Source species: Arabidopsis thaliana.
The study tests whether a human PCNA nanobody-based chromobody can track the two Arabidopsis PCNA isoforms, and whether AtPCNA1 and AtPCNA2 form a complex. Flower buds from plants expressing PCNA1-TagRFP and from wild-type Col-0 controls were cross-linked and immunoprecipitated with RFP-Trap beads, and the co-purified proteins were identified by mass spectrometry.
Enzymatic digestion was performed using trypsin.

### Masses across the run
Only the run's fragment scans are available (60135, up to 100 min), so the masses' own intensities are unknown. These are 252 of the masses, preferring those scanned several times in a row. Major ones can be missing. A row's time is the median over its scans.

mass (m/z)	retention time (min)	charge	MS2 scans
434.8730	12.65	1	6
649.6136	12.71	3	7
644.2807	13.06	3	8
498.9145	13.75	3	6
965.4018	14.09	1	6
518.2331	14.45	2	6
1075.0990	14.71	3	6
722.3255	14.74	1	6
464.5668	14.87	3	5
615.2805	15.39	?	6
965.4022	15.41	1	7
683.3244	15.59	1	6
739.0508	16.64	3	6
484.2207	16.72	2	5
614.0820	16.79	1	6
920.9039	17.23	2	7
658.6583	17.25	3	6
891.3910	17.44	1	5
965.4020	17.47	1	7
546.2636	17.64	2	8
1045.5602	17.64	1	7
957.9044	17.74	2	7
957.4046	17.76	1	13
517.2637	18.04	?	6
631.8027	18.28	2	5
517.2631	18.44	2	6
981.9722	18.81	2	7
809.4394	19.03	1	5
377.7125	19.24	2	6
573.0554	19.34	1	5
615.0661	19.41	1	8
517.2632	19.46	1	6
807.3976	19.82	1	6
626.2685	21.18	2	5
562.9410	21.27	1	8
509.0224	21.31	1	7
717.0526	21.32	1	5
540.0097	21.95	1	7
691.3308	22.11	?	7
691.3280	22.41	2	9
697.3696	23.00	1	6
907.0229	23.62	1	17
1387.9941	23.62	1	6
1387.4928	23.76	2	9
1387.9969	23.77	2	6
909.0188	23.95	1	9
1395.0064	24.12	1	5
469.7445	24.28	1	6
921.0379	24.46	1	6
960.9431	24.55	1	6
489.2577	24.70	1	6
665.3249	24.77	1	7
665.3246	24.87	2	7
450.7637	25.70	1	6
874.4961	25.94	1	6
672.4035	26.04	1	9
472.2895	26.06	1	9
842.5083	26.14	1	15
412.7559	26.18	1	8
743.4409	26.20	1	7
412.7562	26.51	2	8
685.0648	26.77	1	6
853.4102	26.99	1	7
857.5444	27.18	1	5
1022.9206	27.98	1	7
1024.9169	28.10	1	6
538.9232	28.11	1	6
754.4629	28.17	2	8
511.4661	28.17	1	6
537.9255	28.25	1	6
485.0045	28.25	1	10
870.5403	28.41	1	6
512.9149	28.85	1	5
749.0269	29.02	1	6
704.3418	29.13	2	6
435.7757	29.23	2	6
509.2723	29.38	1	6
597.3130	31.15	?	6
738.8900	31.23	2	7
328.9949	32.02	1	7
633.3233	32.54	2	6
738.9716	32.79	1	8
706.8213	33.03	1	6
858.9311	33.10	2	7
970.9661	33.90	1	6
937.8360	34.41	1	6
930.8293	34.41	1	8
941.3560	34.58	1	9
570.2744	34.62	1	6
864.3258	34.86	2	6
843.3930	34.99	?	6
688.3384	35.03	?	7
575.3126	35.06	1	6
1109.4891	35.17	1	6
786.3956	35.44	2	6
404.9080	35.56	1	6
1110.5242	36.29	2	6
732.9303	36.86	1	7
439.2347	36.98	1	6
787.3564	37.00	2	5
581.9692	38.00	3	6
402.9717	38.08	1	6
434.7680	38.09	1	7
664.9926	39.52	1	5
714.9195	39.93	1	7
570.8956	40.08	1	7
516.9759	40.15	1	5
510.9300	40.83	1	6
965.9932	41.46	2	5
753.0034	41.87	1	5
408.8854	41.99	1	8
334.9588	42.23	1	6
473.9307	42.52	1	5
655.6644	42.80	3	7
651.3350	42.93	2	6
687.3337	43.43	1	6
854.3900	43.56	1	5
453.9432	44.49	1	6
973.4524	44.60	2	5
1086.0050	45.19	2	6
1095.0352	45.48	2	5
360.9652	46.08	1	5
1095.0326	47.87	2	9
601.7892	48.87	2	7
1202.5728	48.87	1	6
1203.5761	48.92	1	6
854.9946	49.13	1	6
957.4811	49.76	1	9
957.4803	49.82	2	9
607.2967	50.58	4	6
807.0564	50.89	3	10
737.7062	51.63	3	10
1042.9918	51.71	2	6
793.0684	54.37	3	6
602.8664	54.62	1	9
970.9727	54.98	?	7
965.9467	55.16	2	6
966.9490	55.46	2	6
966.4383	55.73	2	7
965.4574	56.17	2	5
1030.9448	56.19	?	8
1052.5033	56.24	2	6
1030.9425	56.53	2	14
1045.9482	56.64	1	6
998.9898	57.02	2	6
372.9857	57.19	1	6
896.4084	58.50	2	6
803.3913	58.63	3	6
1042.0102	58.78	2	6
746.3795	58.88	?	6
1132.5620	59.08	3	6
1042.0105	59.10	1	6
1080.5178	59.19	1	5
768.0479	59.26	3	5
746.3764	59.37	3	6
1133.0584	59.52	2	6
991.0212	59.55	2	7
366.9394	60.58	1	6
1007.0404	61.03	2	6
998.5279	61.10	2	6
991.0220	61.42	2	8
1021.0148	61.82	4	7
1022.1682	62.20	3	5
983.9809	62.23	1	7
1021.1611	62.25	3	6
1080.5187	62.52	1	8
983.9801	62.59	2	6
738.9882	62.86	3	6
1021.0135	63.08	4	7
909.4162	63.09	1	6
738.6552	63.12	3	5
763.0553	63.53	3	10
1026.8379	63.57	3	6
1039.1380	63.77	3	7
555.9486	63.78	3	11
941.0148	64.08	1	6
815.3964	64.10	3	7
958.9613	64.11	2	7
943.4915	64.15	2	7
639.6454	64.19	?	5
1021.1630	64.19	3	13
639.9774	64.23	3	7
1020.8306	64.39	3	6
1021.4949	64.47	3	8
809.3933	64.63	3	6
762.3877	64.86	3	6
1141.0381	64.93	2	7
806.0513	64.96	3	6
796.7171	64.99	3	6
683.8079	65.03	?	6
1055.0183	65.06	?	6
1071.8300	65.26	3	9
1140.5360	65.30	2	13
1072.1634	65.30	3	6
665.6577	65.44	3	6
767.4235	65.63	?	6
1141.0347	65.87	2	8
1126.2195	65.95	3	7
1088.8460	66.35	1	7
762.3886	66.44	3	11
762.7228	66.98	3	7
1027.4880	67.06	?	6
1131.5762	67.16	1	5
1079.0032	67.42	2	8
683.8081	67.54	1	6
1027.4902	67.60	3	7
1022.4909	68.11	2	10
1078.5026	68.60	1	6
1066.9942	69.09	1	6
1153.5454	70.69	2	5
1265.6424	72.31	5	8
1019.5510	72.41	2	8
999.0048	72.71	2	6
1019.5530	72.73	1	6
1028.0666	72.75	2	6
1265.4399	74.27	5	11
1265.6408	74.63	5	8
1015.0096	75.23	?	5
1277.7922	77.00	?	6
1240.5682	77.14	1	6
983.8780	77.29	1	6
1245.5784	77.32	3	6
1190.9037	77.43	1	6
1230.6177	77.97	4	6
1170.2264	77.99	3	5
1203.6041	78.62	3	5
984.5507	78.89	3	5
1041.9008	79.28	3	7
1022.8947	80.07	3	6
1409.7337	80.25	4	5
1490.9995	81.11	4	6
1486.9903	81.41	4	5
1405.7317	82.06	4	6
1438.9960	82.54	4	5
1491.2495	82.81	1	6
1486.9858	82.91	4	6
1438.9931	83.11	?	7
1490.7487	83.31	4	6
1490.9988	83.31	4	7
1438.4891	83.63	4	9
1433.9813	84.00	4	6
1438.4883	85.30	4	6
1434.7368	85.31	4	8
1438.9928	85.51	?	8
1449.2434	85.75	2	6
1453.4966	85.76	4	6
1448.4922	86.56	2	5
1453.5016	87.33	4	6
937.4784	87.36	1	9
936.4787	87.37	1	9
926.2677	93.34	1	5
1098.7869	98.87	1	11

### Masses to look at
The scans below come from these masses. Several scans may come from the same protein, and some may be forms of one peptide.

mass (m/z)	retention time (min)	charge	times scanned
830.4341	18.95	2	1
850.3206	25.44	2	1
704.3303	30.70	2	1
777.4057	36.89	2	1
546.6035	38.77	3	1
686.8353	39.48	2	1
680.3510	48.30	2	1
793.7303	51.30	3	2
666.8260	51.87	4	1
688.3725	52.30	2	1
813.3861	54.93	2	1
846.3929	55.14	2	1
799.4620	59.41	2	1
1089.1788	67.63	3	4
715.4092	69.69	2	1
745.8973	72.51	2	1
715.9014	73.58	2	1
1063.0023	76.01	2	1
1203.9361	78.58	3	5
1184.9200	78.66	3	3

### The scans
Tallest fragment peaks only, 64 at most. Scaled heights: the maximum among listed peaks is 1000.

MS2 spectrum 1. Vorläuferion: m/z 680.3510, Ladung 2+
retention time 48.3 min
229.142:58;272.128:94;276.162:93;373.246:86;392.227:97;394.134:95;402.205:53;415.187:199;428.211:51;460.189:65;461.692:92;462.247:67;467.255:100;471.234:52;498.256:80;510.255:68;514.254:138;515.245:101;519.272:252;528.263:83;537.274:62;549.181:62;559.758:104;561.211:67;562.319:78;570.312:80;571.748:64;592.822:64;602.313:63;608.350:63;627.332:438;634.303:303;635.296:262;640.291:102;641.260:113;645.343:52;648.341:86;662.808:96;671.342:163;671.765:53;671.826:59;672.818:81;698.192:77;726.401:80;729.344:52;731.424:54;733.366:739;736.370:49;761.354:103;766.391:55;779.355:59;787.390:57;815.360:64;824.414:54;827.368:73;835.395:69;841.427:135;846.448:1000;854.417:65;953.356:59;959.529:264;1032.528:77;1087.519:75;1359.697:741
Peptide candidates:
1) VGDELLVDGGMVR, probability 0.99
Identified fragments: 846.45 = y_8, 1359.70 = precursor, 733.37 = y_7, 627.33 = b_6, 634.30 = y_6, 959.53 = y_9, 519.27 = y_5, 671.34 = precursor-H2O 2+, 514.25 = b_5, 841.43 = b_8, 272.13 = b_3, 726.40 = b_7, 462.25 = y_4, 602.31 = y_11 2+, 671.83 = precursor-NH3 2+

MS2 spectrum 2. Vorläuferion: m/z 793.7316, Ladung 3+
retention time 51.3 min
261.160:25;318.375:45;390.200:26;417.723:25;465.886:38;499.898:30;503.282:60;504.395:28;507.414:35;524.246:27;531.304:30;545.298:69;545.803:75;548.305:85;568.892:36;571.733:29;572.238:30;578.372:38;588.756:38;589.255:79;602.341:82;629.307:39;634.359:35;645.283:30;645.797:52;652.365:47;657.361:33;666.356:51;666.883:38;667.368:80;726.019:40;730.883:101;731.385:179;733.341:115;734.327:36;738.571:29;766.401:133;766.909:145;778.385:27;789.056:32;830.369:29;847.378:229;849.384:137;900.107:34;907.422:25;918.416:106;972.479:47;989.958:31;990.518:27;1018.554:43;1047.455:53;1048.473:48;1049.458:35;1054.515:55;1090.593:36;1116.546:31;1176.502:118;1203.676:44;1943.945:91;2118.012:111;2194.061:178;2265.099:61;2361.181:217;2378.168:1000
Peptide candidates:
1) LASYLDKVQALEEANN(deam)DLENK at M+1, probability 0.80
2) LASYLDKVQ(deam)ALEEANN(deam)DLENK, probability 0.05
Identified fragments, taking the likeliest candidate: 2378.17 = precursor, 847.38 = y_7, 731.39 = b_13 2+ isotope, 2194.06 = y_19, 766.91 = b_14 2+ isotope, 766.40 = b_14 2+, 1176.50 = y_10, 733.34 = y_6, 2118.01 = b_19, 918.42 = y_8, 730.88 = b_13 2+, 1943.95 = y_17, 548.31 = b_5, 589.26 = y_10 2+ isotope, 545.80 = b_10 2+ isotope, 545.30 = b_10 2+, 2265.10 = y_20, 503.28 = y_4, 1047.46 = y_9, 666.36 = b_12 2+, 972.48 = y_17 2+, 1018.55 = b_9, 588.76 = y_10 2+, 657.36 = b_12-H2O 2+, 1116.55 = b_20 2+, 830.37 = y_7-NH3, 390.20 = y_3, 907.42 = y_16-NH3 2+, 261.16 = y_2

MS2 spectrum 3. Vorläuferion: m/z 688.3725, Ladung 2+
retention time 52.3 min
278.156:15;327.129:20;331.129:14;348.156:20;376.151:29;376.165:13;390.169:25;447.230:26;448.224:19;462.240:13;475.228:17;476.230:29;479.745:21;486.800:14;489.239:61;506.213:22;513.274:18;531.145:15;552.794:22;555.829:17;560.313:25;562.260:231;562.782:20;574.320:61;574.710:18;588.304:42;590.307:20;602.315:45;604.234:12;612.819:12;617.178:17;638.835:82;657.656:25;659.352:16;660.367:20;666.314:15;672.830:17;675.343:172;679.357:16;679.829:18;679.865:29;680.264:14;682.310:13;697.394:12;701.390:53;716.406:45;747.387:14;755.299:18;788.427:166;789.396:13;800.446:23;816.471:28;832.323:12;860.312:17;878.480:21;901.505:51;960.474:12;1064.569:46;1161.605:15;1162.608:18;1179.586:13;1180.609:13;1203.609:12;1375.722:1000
Peptide candidates:
1) VPDYLLLTNN(deam)GR, probability 0.70
2) VPDYLLLTN(deam)NGR, probability 0.15
Identified fragments, taking the likeliest candidate: 1375.72 = precursor, 562.26 = y_5, 675.34 = y_6, 788.43 = y_7, 638.84 = y_11 2+, 489.24 = internal PDYL, 701.39 = b_6, 901.51 = y_8, 1064.57 = y_9, 588.30 = b_5, 376.15 = internal PDY, 560.31 = a_5, 590.31 = y_10 2+, 1162.61 = y_10-H2O isotope, 475.23 = b_4, 679.36 = precursor-H2O 2+, 1161.61 = y_10-H2O, 1179.59 = y_10

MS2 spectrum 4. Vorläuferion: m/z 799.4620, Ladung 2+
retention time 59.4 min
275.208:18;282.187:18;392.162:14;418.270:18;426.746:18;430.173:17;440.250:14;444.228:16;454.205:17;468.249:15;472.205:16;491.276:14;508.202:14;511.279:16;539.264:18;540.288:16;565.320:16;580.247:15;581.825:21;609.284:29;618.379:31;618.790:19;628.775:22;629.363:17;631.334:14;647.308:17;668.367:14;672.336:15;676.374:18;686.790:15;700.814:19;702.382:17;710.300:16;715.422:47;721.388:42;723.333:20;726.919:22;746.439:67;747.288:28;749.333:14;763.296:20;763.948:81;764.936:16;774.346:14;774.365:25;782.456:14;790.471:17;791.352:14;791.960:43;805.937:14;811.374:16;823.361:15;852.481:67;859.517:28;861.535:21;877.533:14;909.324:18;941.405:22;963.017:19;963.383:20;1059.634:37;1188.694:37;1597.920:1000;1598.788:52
Peptide candidates:
1) APIEQSLIQTVGITK, probability 0.99
Identified fragments: 1597.92 = precursor, 763.95 = y_14 2+, 746.44 = y_7, 852.48 = b_8, 715.42 = y_13 2+, 721.39 = b_7-H2O, 1059.63 = y_10, 618.38 = y_6, 609.28 = b_6-NH3, 859.52 = y_8, 418.27 = y_4, 790.47 = precursor-H2O 2+

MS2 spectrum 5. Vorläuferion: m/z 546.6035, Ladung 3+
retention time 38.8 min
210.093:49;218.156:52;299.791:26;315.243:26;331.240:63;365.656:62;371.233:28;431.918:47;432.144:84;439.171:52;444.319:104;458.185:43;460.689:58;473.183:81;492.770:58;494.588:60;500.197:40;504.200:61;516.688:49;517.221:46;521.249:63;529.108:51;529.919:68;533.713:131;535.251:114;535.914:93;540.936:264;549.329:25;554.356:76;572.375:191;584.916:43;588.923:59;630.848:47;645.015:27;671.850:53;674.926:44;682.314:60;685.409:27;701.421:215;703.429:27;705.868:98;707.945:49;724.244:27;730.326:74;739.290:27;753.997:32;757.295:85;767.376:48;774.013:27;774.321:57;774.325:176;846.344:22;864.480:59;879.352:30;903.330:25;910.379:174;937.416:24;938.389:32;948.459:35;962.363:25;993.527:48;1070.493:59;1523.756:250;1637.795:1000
Peptide candidates:
1) NDMRQEYEQLIAK, probability 0.99
Identified fragments: 1637.80 = precursor, 1523.76 = y_12, 701.42 = y_6, 572.38 = y_5, 533.71 = b_8 2+, 444.32 = y_4, 757.30 = b_6-NH3, 864.48 = y_7, 774.32 = b_6, 993.53 = y_8, 517.22 = b_4, 500.20 = b_4-NH3

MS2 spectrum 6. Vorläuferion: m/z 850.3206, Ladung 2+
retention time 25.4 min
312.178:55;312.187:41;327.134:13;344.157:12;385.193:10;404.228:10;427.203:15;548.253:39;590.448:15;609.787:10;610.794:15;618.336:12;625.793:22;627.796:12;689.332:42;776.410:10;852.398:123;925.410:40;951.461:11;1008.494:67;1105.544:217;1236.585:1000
Peptide candidates: no reliable match

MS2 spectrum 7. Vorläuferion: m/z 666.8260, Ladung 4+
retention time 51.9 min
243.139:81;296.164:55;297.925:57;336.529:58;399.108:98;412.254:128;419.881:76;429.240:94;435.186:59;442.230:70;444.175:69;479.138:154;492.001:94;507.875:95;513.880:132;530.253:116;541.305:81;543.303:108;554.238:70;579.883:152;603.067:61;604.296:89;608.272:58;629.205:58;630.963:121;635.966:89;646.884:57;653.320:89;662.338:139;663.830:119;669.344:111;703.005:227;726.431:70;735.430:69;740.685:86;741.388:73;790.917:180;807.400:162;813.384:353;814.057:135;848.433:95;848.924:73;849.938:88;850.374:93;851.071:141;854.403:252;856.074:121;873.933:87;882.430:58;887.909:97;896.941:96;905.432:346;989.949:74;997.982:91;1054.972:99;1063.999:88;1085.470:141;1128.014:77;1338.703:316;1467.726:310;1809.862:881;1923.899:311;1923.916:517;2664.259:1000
Peptide candidates:
1) VQALEEANNDLEN(deam)KIQDWYDKK, probability 0.55
2) VQALEEANNDLENKIQ(deam)DWYDKK, probability 0.25
3) VQALEEANN(deam)DLENKIQDWYDKK, probability 0.05
Identified fragments, taking the likeliest candidate: 1809.86 = y_14, 1923.92 = y_15, 905.43 = y_14 2+, 1467.73 = y_11, 854.40 = y_6, 790.92 = y_12 2+, 412.25 = b_4, 896.94 = b_16-H2O 2+, 997.98 = y_16 2+, 653.32 = b_6-NH3, 541.31 = b_5, 741.39 = b_7, 442.23 = internal QALE, 444.18 = internal EEAN

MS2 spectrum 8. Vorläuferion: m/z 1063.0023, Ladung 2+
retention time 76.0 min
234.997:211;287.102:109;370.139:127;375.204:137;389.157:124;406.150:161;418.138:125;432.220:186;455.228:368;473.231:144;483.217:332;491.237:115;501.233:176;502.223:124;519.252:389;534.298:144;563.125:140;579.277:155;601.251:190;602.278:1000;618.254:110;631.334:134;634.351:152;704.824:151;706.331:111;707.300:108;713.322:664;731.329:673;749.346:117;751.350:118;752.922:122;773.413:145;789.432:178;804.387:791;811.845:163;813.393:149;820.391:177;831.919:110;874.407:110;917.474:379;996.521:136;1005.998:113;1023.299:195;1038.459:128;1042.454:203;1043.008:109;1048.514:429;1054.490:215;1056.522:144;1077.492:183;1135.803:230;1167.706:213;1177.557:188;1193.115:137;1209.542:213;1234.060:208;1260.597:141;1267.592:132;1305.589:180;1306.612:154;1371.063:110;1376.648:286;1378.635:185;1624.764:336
Peptide candidates:
1) NDGTITFAQEMLGDLSGEAR, probability 0.99
Identified fragments: 602.28 = b_6, 804.39 = y_8, 731.33 = b_7-H2O, 1048.51 = y_10, 519.25 = y_5, 917.47 = y_9, 1624.76 = y_15, 483.22 = b_5-H2O, 1376.65 = y_13, 1054.49 = precursor-NH3 2+, 1177.56 = y_11, 432.22 = y_4, 1378.64 = b_13, 1077.49 = b_10, 1305.59 = y_12, 820.39 = b_8, 501.23 = b_5, 375.20 = y_3, 370.14 = b_4-H2O, 502.22 = y_5-NH3, 749.35 = b_7, 287.10 = b_3

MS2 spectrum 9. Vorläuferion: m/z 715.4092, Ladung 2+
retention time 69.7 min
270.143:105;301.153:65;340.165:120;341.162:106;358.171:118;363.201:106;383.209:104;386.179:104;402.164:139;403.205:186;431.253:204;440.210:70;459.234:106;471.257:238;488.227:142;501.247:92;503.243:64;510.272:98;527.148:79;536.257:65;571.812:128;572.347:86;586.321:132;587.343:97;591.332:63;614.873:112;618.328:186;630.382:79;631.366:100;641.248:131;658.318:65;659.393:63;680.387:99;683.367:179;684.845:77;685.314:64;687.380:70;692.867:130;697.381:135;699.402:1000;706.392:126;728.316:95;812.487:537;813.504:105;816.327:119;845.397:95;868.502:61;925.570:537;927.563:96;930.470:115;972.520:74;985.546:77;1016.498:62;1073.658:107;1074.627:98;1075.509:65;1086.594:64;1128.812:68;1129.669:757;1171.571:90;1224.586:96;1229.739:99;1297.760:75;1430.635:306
Peptide candidates:
1) NSVGFILPNLEVK, probability 0.99
Identified fragments: 699.40 = y_6, 1129.67 = y_10, 812.49 = y_7, 925.57 = y_8, 618.33 = b_6, 706.39 = precursor-H2O 2+, 340.17 = b_4-H2O, 358.17 = b_4, 614.87 = y_11 2+, 1297.76 = y_12-H2O, 301.15 = b_3

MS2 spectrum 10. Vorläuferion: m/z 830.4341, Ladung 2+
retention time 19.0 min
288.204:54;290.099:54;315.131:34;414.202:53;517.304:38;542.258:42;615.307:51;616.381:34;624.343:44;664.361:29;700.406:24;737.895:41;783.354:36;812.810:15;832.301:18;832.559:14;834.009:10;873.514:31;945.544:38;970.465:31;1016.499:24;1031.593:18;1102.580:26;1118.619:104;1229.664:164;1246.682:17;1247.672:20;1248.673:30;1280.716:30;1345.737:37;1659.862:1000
Peptide candidates:
1) GQEVQSSAKEVTQLR, probability 0.99
Identified fragments: 1659.86 = precursor, 1229.66 = y_11-NH3, 1118.62 = y_10, 288.20 = y_2, 414.20 = b_4, 542.26 = b_5, 737.90 = y_13 2+, 517.30 = y_4, 1345.74 = y_12, 315.13 = b_3, 616.38 = y_5, 873.51 = y_7, 664.36 = y_12-H2O 2+, 1031.59 = y_9, 1246.68 = y_11

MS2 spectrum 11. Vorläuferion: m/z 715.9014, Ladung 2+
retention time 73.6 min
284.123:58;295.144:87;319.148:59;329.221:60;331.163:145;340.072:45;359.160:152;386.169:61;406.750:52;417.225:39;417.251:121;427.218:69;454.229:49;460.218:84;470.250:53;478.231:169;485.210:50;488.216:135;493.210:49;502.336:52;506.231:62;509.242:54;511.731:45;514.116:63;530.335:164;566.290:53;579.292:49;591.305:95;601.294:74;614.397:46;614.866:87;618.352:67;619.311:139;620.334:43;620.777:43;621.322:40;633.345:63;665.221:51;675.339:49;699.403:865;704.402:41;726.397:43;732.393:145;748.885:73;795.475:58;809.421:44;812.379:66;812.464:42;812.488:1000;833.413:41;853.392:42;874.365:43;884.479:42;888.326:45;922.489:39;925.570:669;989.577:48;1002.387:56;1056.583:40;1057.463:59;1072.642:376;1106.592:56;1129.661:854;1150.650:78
Compared with scan 9, this peptide measures about 0.98 Da heavier. Recurring here: that scan's y_6, y_7, y_8, y_10 and y_11 2+. Moved by the same mass: scan 9's b_4 to 359.16, b_6 to 619.31.
Peptide candidates:
1) N(deam)SVGFILPNLEVK, probability 0.98
Identified fragments: 812.49 = y_7, 699.40 = y_6, 1129.66 = y_10, 925.57 = y_8, 1072.64 = y_9, 478.23 = a_5, 359.16 = b_4, 331.16 = a_4, 732.39 = b_7, 619.31 = b_6, 488.22 = b_5-H2O, 417.25 = internal VGFI, 614.87 = y_11 2+, 601.29 = b_6-H2O, 506.23 = b_5, 284.12 = b_3-H2O, 795.48 = y_7-NH3, 406.75 = y_7 2+, 454.23 = internal PNLE, 704.40 = a_7, 1056.58 = b_10

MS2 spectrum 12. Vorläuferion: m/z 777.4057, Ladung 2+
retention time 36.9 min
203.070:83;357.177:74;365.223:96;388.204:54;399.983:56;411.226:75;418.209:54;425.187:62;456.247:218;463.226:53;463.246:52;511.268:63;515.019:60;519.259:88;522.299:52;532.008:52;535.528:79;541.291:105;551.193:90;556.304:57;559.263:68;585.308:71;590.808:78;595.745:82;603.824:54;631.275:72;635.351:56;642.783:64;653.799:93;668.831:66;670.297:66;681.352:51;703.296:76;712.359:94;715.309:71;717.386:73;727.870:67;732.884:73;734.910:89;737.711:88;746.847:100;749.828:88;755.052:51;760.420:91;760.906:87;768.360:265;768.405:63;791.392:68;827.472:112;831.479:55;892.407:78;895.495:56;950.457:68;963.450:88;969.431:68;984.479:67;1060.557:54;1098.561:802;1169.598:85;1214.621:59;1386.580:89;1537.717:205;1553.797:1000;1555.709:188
Peptide candidates:
1) VN(deam)GIAPGPIGGTPGMSK, probability 0.60
Identified fragments: 1553.80 = precursor, 1098.56 = y_12, 456.25 = b_5, 519.26 = y_5, 1169.60 = y_13, 357.18 = internal N(deam)GIA, 585.31 = y_13 2+, 984.48 = y_11-NH3, 727.87 = y_16 2+, 768.41 = precursor-H2O 2+

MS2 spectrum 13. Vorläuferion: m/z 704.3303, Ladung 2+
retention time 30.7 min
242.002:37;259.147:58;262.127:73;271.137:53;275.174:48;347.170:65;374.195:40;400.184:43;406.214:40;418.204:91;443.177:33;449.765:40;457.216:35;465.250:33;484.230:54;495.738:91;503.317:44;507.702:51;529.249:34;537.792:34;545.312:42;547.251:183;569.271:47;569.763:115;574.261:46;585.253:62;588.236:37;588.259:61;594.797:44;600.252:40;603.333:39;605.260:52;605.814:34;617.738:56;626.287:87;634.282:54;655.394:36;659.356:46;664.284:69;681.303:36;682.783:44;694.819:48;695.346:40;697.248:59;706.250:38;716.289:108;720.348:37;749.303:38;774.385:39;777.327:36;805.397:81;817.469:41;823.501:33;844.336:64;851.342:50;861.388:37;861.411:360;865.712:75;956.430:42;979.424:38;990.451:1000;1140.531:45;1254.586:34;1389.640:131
Peptide candidates:
1) SSSRETGRENER, probability 0.85
Identified fragments: 990.45 = b_9, 861.41 = b_8, 547.25 = b_5, 418.20 = b_4, 495.74 = b_9 2+, 457.22 = internal GREN

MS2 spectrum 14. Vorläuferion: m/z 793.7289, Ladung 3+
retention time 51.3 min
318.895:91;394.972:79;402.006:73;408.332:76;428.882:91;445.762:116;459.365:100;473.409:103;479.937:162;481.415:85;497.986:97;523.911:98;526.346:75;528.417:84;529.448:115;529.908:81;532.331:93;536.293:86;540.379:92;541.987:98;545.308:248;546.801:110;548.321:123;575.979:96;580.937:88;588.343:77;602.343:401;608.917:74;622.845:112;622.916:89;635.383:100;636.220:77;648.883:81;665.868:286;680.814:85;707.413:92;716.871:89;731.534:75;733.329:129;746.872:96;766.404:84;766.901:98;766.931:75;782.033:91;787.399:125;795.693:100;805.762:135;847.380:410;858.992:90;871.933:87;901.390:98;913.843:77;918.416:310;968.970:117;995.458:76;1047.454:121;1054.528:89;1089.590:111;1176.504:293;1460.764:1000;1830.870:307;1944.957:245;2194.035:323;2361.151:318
Peptide candidates: none found

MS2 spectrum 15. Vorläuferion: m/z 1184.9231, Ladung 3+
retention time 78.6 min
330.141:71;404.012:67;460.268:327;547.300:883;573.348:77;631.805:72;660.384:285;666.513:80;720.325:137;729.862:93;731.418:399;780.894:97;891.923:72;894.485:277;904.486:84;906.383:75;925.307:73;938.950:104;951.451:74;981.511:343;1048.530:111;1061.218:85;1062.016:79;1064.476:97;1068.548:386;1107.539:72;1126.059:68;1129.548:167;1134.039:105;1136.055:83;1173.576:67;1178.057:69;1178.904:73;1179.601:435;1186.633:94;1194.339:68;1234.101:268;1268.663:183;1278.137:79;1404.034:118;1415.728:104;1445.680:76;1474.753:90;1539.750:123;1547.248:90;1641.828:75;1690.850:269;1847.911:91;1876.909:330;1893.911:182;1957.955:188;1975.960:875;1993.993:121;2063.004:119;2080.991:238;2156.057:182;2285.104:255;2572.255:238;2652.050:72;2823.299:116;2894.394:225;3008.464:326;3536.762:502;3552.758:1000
Peptide candidates:
1) ESEGGLFKPTDTLTLTCTVSGFSLSSYTVAWVR, probability 0.90
Identified fragments: 3552.76 = precursor, 1975.96 = b_19-H2O, 731.42 = y_6, 1068.55 = y_9, 981.51 = y_8, 1876.91 = b_18-H2O, 460.27 = y_3, 894.49 = y_7, 1690.85 = b_16, 1234.10 = b_24-H2O 2+, 2285.10 = b_22, 2080.99 = b_20, 2572.26 = b_25, 1268.66 = y_11, 720.33 = b_7, 1993.99 = b_19, 2063.00 = b_20-H2O, 1134.04 = b_22-H2O 2+, 938.95 = b_18-H2O 2+, 1415.73 = y_12, 729.86 = b_14-H2O 2+, 1547.25 = b_30 2+, 1278.14 = b_25-NH3 2+, 1641.83 = y_15-NH3, 1178.90 = precursor-H2O 3+, 631.81 = b_12 2+, 1178.06 = b_23-NH3 2+

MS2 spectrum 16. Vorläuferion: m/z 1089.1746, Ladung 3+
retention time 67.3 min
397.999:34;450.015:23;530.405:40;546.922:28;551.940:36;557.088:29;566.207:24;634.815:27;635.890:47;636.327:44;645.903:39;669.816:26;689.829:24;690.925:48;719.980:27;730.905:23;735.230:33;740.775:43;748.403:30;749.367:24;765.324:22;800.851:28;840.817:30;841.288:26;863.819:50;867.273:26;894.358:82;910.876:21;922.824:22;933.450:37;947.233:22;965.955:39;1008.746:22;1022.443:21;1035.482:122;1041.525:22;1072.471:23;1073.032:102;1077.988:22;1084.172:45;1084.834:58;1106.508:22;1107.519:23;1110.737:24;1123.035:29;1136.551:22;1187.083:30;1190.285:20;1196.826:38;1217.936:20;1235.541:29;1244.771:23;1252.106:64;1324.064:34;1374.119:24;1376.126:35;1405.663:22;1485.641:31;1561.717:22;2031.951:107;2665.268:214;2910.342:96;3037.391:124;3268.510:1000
Peptide candidates:
1) DIEN(deam)QYETQITQIEHEVSSSGQEVQSSAK, probability 0.45
2) DIENQ(deam)YETQITQIEHEVSSSGQEVQSSAK, probability 0.20
3) DIENQYETQITQ(deam)IEHEVSSSGQEVQSSAK, probability 0.05
Identified fragments, taking the likeliest candidate: 2665.27 = y_24, 3037.39 = y_27, 933.45 = y_9, 1324.06 = b_23 2+, 1187.08 = y_22 2+, 1235.54 = b_10, 1107.52 = y_11, 1405.66 = y_14-NH3, 1136.55 = y_21 2+

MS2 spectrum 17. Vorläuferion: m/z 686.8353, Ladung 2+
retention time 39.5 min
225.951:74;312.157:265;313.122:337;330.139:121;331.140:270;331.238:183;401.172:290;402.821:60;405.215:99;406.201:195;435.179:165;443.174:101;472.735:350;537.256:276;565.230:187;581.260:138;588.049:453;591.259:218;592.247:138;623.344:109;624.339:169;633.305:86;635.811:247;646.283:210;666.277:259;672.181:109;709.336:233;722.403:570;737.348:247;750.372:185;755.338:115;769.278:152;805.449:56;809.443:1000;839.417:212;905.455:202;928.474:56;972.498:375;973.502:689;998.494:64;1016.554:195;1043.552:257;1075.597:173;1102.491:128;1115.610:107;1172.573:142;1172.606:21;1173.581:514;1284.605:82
Peptide candidates:
1) AEEAYSVYELAK, probability 0.99
Identified fragments: 809.44 = y_7, 722.40 = y_6, 972.50 = y_8, 401.17 = b_4, 1043.55 = y_9, 406.20 = internal YEL, 331.24 = y_3, 1172.57 = y_10, 623.34 = y_5, 1284.61 = y_11-NH3

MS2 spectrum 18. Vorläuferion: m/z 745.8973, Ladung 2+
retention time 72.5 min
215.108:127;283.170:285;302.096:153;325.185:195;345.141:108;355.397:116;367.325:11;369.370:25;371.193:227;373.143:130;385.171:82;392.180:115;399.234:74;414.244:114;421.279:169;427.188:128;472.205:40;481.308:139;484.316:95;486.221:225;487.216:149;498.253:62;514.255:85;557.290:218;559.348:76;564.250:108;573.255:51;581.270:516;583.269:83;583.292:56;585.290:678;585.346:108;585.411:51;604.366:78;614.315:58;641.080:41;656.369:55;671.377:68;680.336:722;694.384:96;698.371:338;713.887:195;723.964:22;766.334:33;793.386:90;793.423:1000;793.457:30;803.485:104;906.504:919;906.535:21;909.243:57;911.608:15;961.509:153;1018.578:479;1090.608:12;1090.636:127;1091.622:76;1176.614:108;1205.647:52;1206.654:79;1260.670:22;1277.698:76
Peptide candidates:
1) DVADALLLVYENR, probability 0.99
Identified fragments: 793.42 = y_6, 906.50 = y_7, 680.34 = y_5, 585.29 = b_6, 581.27 = y_4, 698.37 = b_7, 371.19 = internal ADAL, 1090.64 = y_9, 392.18 = internal VYE, 564.25 = y_4-NH3, 1205.65 = y_10, 472.21 = b_5, 793.46 = b_8-H2O

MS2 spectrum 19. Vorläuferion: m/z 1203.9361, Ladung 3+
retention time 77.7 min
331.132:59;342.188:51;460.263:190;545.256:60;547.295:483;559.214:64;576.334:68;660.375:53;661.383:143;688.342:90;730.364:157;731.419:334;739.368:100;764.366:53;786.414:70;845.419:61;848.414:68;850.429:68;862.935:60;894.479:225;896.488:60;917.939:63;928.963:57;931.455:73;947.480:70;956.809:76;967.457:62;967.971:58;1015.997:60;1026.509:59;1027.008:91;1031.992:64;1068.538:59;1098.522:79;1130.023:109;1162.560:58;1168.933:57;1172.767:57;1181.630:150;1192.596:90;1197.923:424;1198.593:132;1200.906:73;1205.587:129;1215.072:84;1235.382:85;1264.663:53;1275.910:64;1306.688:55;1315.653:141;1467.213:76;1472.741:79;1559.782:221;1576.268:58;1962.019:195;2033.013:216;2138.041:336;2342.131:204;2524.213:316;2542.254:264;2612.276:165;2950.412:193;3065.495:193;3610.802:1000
Against scan 15, this peptide measures about 57.04 Da heavier. The peaks in common include that scan's y_3, y_6, y_7 and y_9. Shifted by that mass: that scan's b_20 to 2138.04, b_22 to 2342.13, y_12 to 1472.74 (y_13 here).
Peptide candidates:
1) ESEGGLFKPTDTLTLTC(cam)TVSGFSLSSYTVAWVR, probability 0.90
Identified fragments: 1197.92 = precursor-H2O 3+, 2138.04 = b_20, 731.42 = y_6, 2524.21 = b_24-H2O, 2542.25 = b_24, 894.48 = y_7, 1559.78 = y_14, 2033.01 = b_19-H2O, 2342.13 = b_22, 460.26 = y_3, 2612.28 = b_25-NH3, 730.36 = b_14-NH3 2+, 1181.63 = y_10, 688.34 = b_13 2+, 1215.07 = b_23 2+, 1472.74 = y_13, 786.41 = b_15-H2O 2+, 848.41 = b_8, 967.46 = b_18-H2O 2+, 1068.54 = y_9, 1162.56 = b_22-H2O 2+, 967.97 = b_18-NH3 2+

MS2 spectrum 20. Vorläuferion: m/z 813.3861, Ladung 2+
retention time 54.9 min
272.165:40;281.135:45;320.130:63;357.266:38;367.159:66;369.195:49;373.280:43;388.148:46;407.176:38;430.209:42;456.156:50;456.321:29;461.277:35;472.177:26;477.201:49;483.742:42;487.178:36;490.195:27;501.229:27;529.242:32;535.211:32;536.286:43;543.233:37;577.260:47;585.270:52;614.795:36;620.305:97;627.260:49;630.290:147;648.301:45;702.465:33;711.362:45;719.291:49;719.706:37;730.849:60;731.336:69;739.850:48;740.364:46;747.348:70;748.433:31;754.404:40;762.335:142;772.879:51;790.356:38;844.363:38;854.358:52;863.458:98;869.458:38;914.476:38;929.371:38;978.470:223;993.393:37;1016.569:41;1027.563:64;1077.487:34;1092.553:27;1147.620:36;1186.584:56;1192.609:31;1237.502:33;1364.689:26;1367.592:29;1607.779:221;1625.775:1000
Peptide candidates:
1) VTSAMASSSRLC(cam)IEN, probability 0.40
Identified fragments: 978.47 = b_10, 630.29 = b_7-H2O, 620.31 = a_7, 747.35 = b_14 2+, 648.30 = b_7, 535.21 = y_4, 1364.69 = b_13

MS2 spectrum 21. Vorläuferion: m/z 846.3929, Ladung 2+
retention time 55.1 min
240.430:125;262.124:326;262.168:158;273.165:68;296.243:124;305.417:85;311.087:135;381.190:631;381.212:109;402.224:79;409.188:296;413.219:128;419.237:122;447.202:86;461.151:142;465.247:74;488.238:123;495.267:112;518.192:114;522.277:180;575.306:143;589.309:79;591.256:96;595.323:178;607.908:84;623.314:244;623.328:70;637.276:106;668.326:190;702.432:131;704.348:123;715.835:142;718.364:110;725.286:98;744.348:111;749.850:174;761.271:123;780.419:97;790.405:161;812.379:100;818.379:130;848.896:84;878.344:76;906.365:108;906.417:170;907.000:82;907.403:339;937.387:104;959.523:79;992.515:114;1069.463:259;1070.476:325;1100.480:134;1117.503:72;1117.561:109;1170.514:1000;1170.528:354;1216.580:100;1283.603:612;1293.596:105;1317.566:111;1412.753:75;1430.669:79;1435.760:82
Peptide candidates:
1) GFGFITYDSEEAVEK, probability 0.99
Identified fragments: 1170.51 = y_10, 381.19 = a_4, 1283.60 = y_11, 409.19 = b_4, 1069.46 = y_9, 623.31 = b_6, 522.28 = b_5, 595.32 = a_6, 906.42 = y_8, 575.31 = y_5, 461.15 = internal DSEE, 715.84 = y_12 2+, 704.35 = y_6, 744.35 = y_13 2+, 1317.57 = b_12, 1430.67 = y_12, 465.25 = internal FGFI, 1117.50 = b_10

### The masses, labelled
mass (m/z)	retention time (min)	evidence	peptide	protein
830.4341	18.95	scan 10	GQEVQSSAKEVTQLR	KRT9 of Homo sapiens (or a close relative), a contaminant
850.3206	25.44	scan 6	unlabelled	-
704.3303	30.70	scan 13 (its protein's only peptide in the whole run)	SSSRETGRENER	Serine/threonine-protein kinase PRP4 homolog (A0A178VD40) (rests on one peptide)
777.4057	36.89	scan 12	VN(deam)GIAPGPIGGTPGMSK (uncertain)	At3g12800, if the peptide is right
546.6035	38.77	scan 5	NDMRQEYEQLIAK	KRT9 of Homo sapiens (or a close relative), a contaminant
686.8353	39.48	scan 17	AEEAYSVYELAK	At3g02650
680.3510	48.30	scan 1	VGDELLVDGGMVR	PKP1
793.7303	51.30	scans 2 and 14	LASYLDKVQALEEANN(deam)DLENK at M+1 (uncertain)	KRT9 of Homo sapiens (or a close relative), a contaminant
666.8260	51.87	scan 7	VQALEEANNDLEN(deam)KIQDWYDKK (site uncertain)	KRT9 of Homo sapiens (or a close relative), a contaminant
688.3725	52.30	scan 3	VPDYLLLTNN(deam)GR (site uncertain)	TPP2
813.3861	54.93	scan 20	VTSAMASSSRLC(cam)IEN (only a guess)	hypothetical protein (A0A7G2ES55), if the peptide is right
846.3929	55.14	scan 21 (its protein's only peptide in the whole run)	GFGFITYDSEEAVEK	RRM domain-containing protein (A0A5S9XA36) (rests on one peptide)
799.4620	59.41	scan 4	APIEQSLIQTVGITK	HTH
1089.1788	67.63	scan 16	DIEN(deam)QYETQITQIEHEVSSSGQEVQSSAK (only a guess)	KRT9 of Homo sapiens (or a close relative), a contaminant, if the peptide is right
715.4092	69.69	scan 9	NSVGFILPNLEVK	4CLL1
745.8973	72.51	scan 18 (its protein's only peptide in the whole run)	DVADALLLVYENR	NAD(P)-binding Rossmann-fold superfamily protein (F4I2E5) (rests on one peptide)
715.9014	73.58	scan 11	N(deam)SVGFILPNLEVK	4CLL1
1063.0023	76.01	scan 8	NDGTITFAQEMLGDLSGEAR	At3g02650
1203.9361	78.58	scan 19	ESEGGLFKPTDTLTLTC(cam)TVSGFSLSSYTVAWVR	-
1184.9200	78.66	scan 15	ESEGGLFKPTDTLTLTCTVSGFSLSSYTVAWVR	-

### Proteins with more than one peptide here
- Scans 2, 5, 7 and 10: 4 peptides of Keratin, type I cytoskeletal 9 (KRT9, P35527, Homo sapiens), a common contaminant. These scans cover residues 164-192, 324-336 and 360-374 of its 623 residues. Scan 16 may belong here too.
- Scans 8 and 17: 2 peptides of Small ribosomal subunit protein mS80 (rPPR6) (At3g02650, P0C896). These scans cover residues 317-328 and 349-368 of its 576 residues.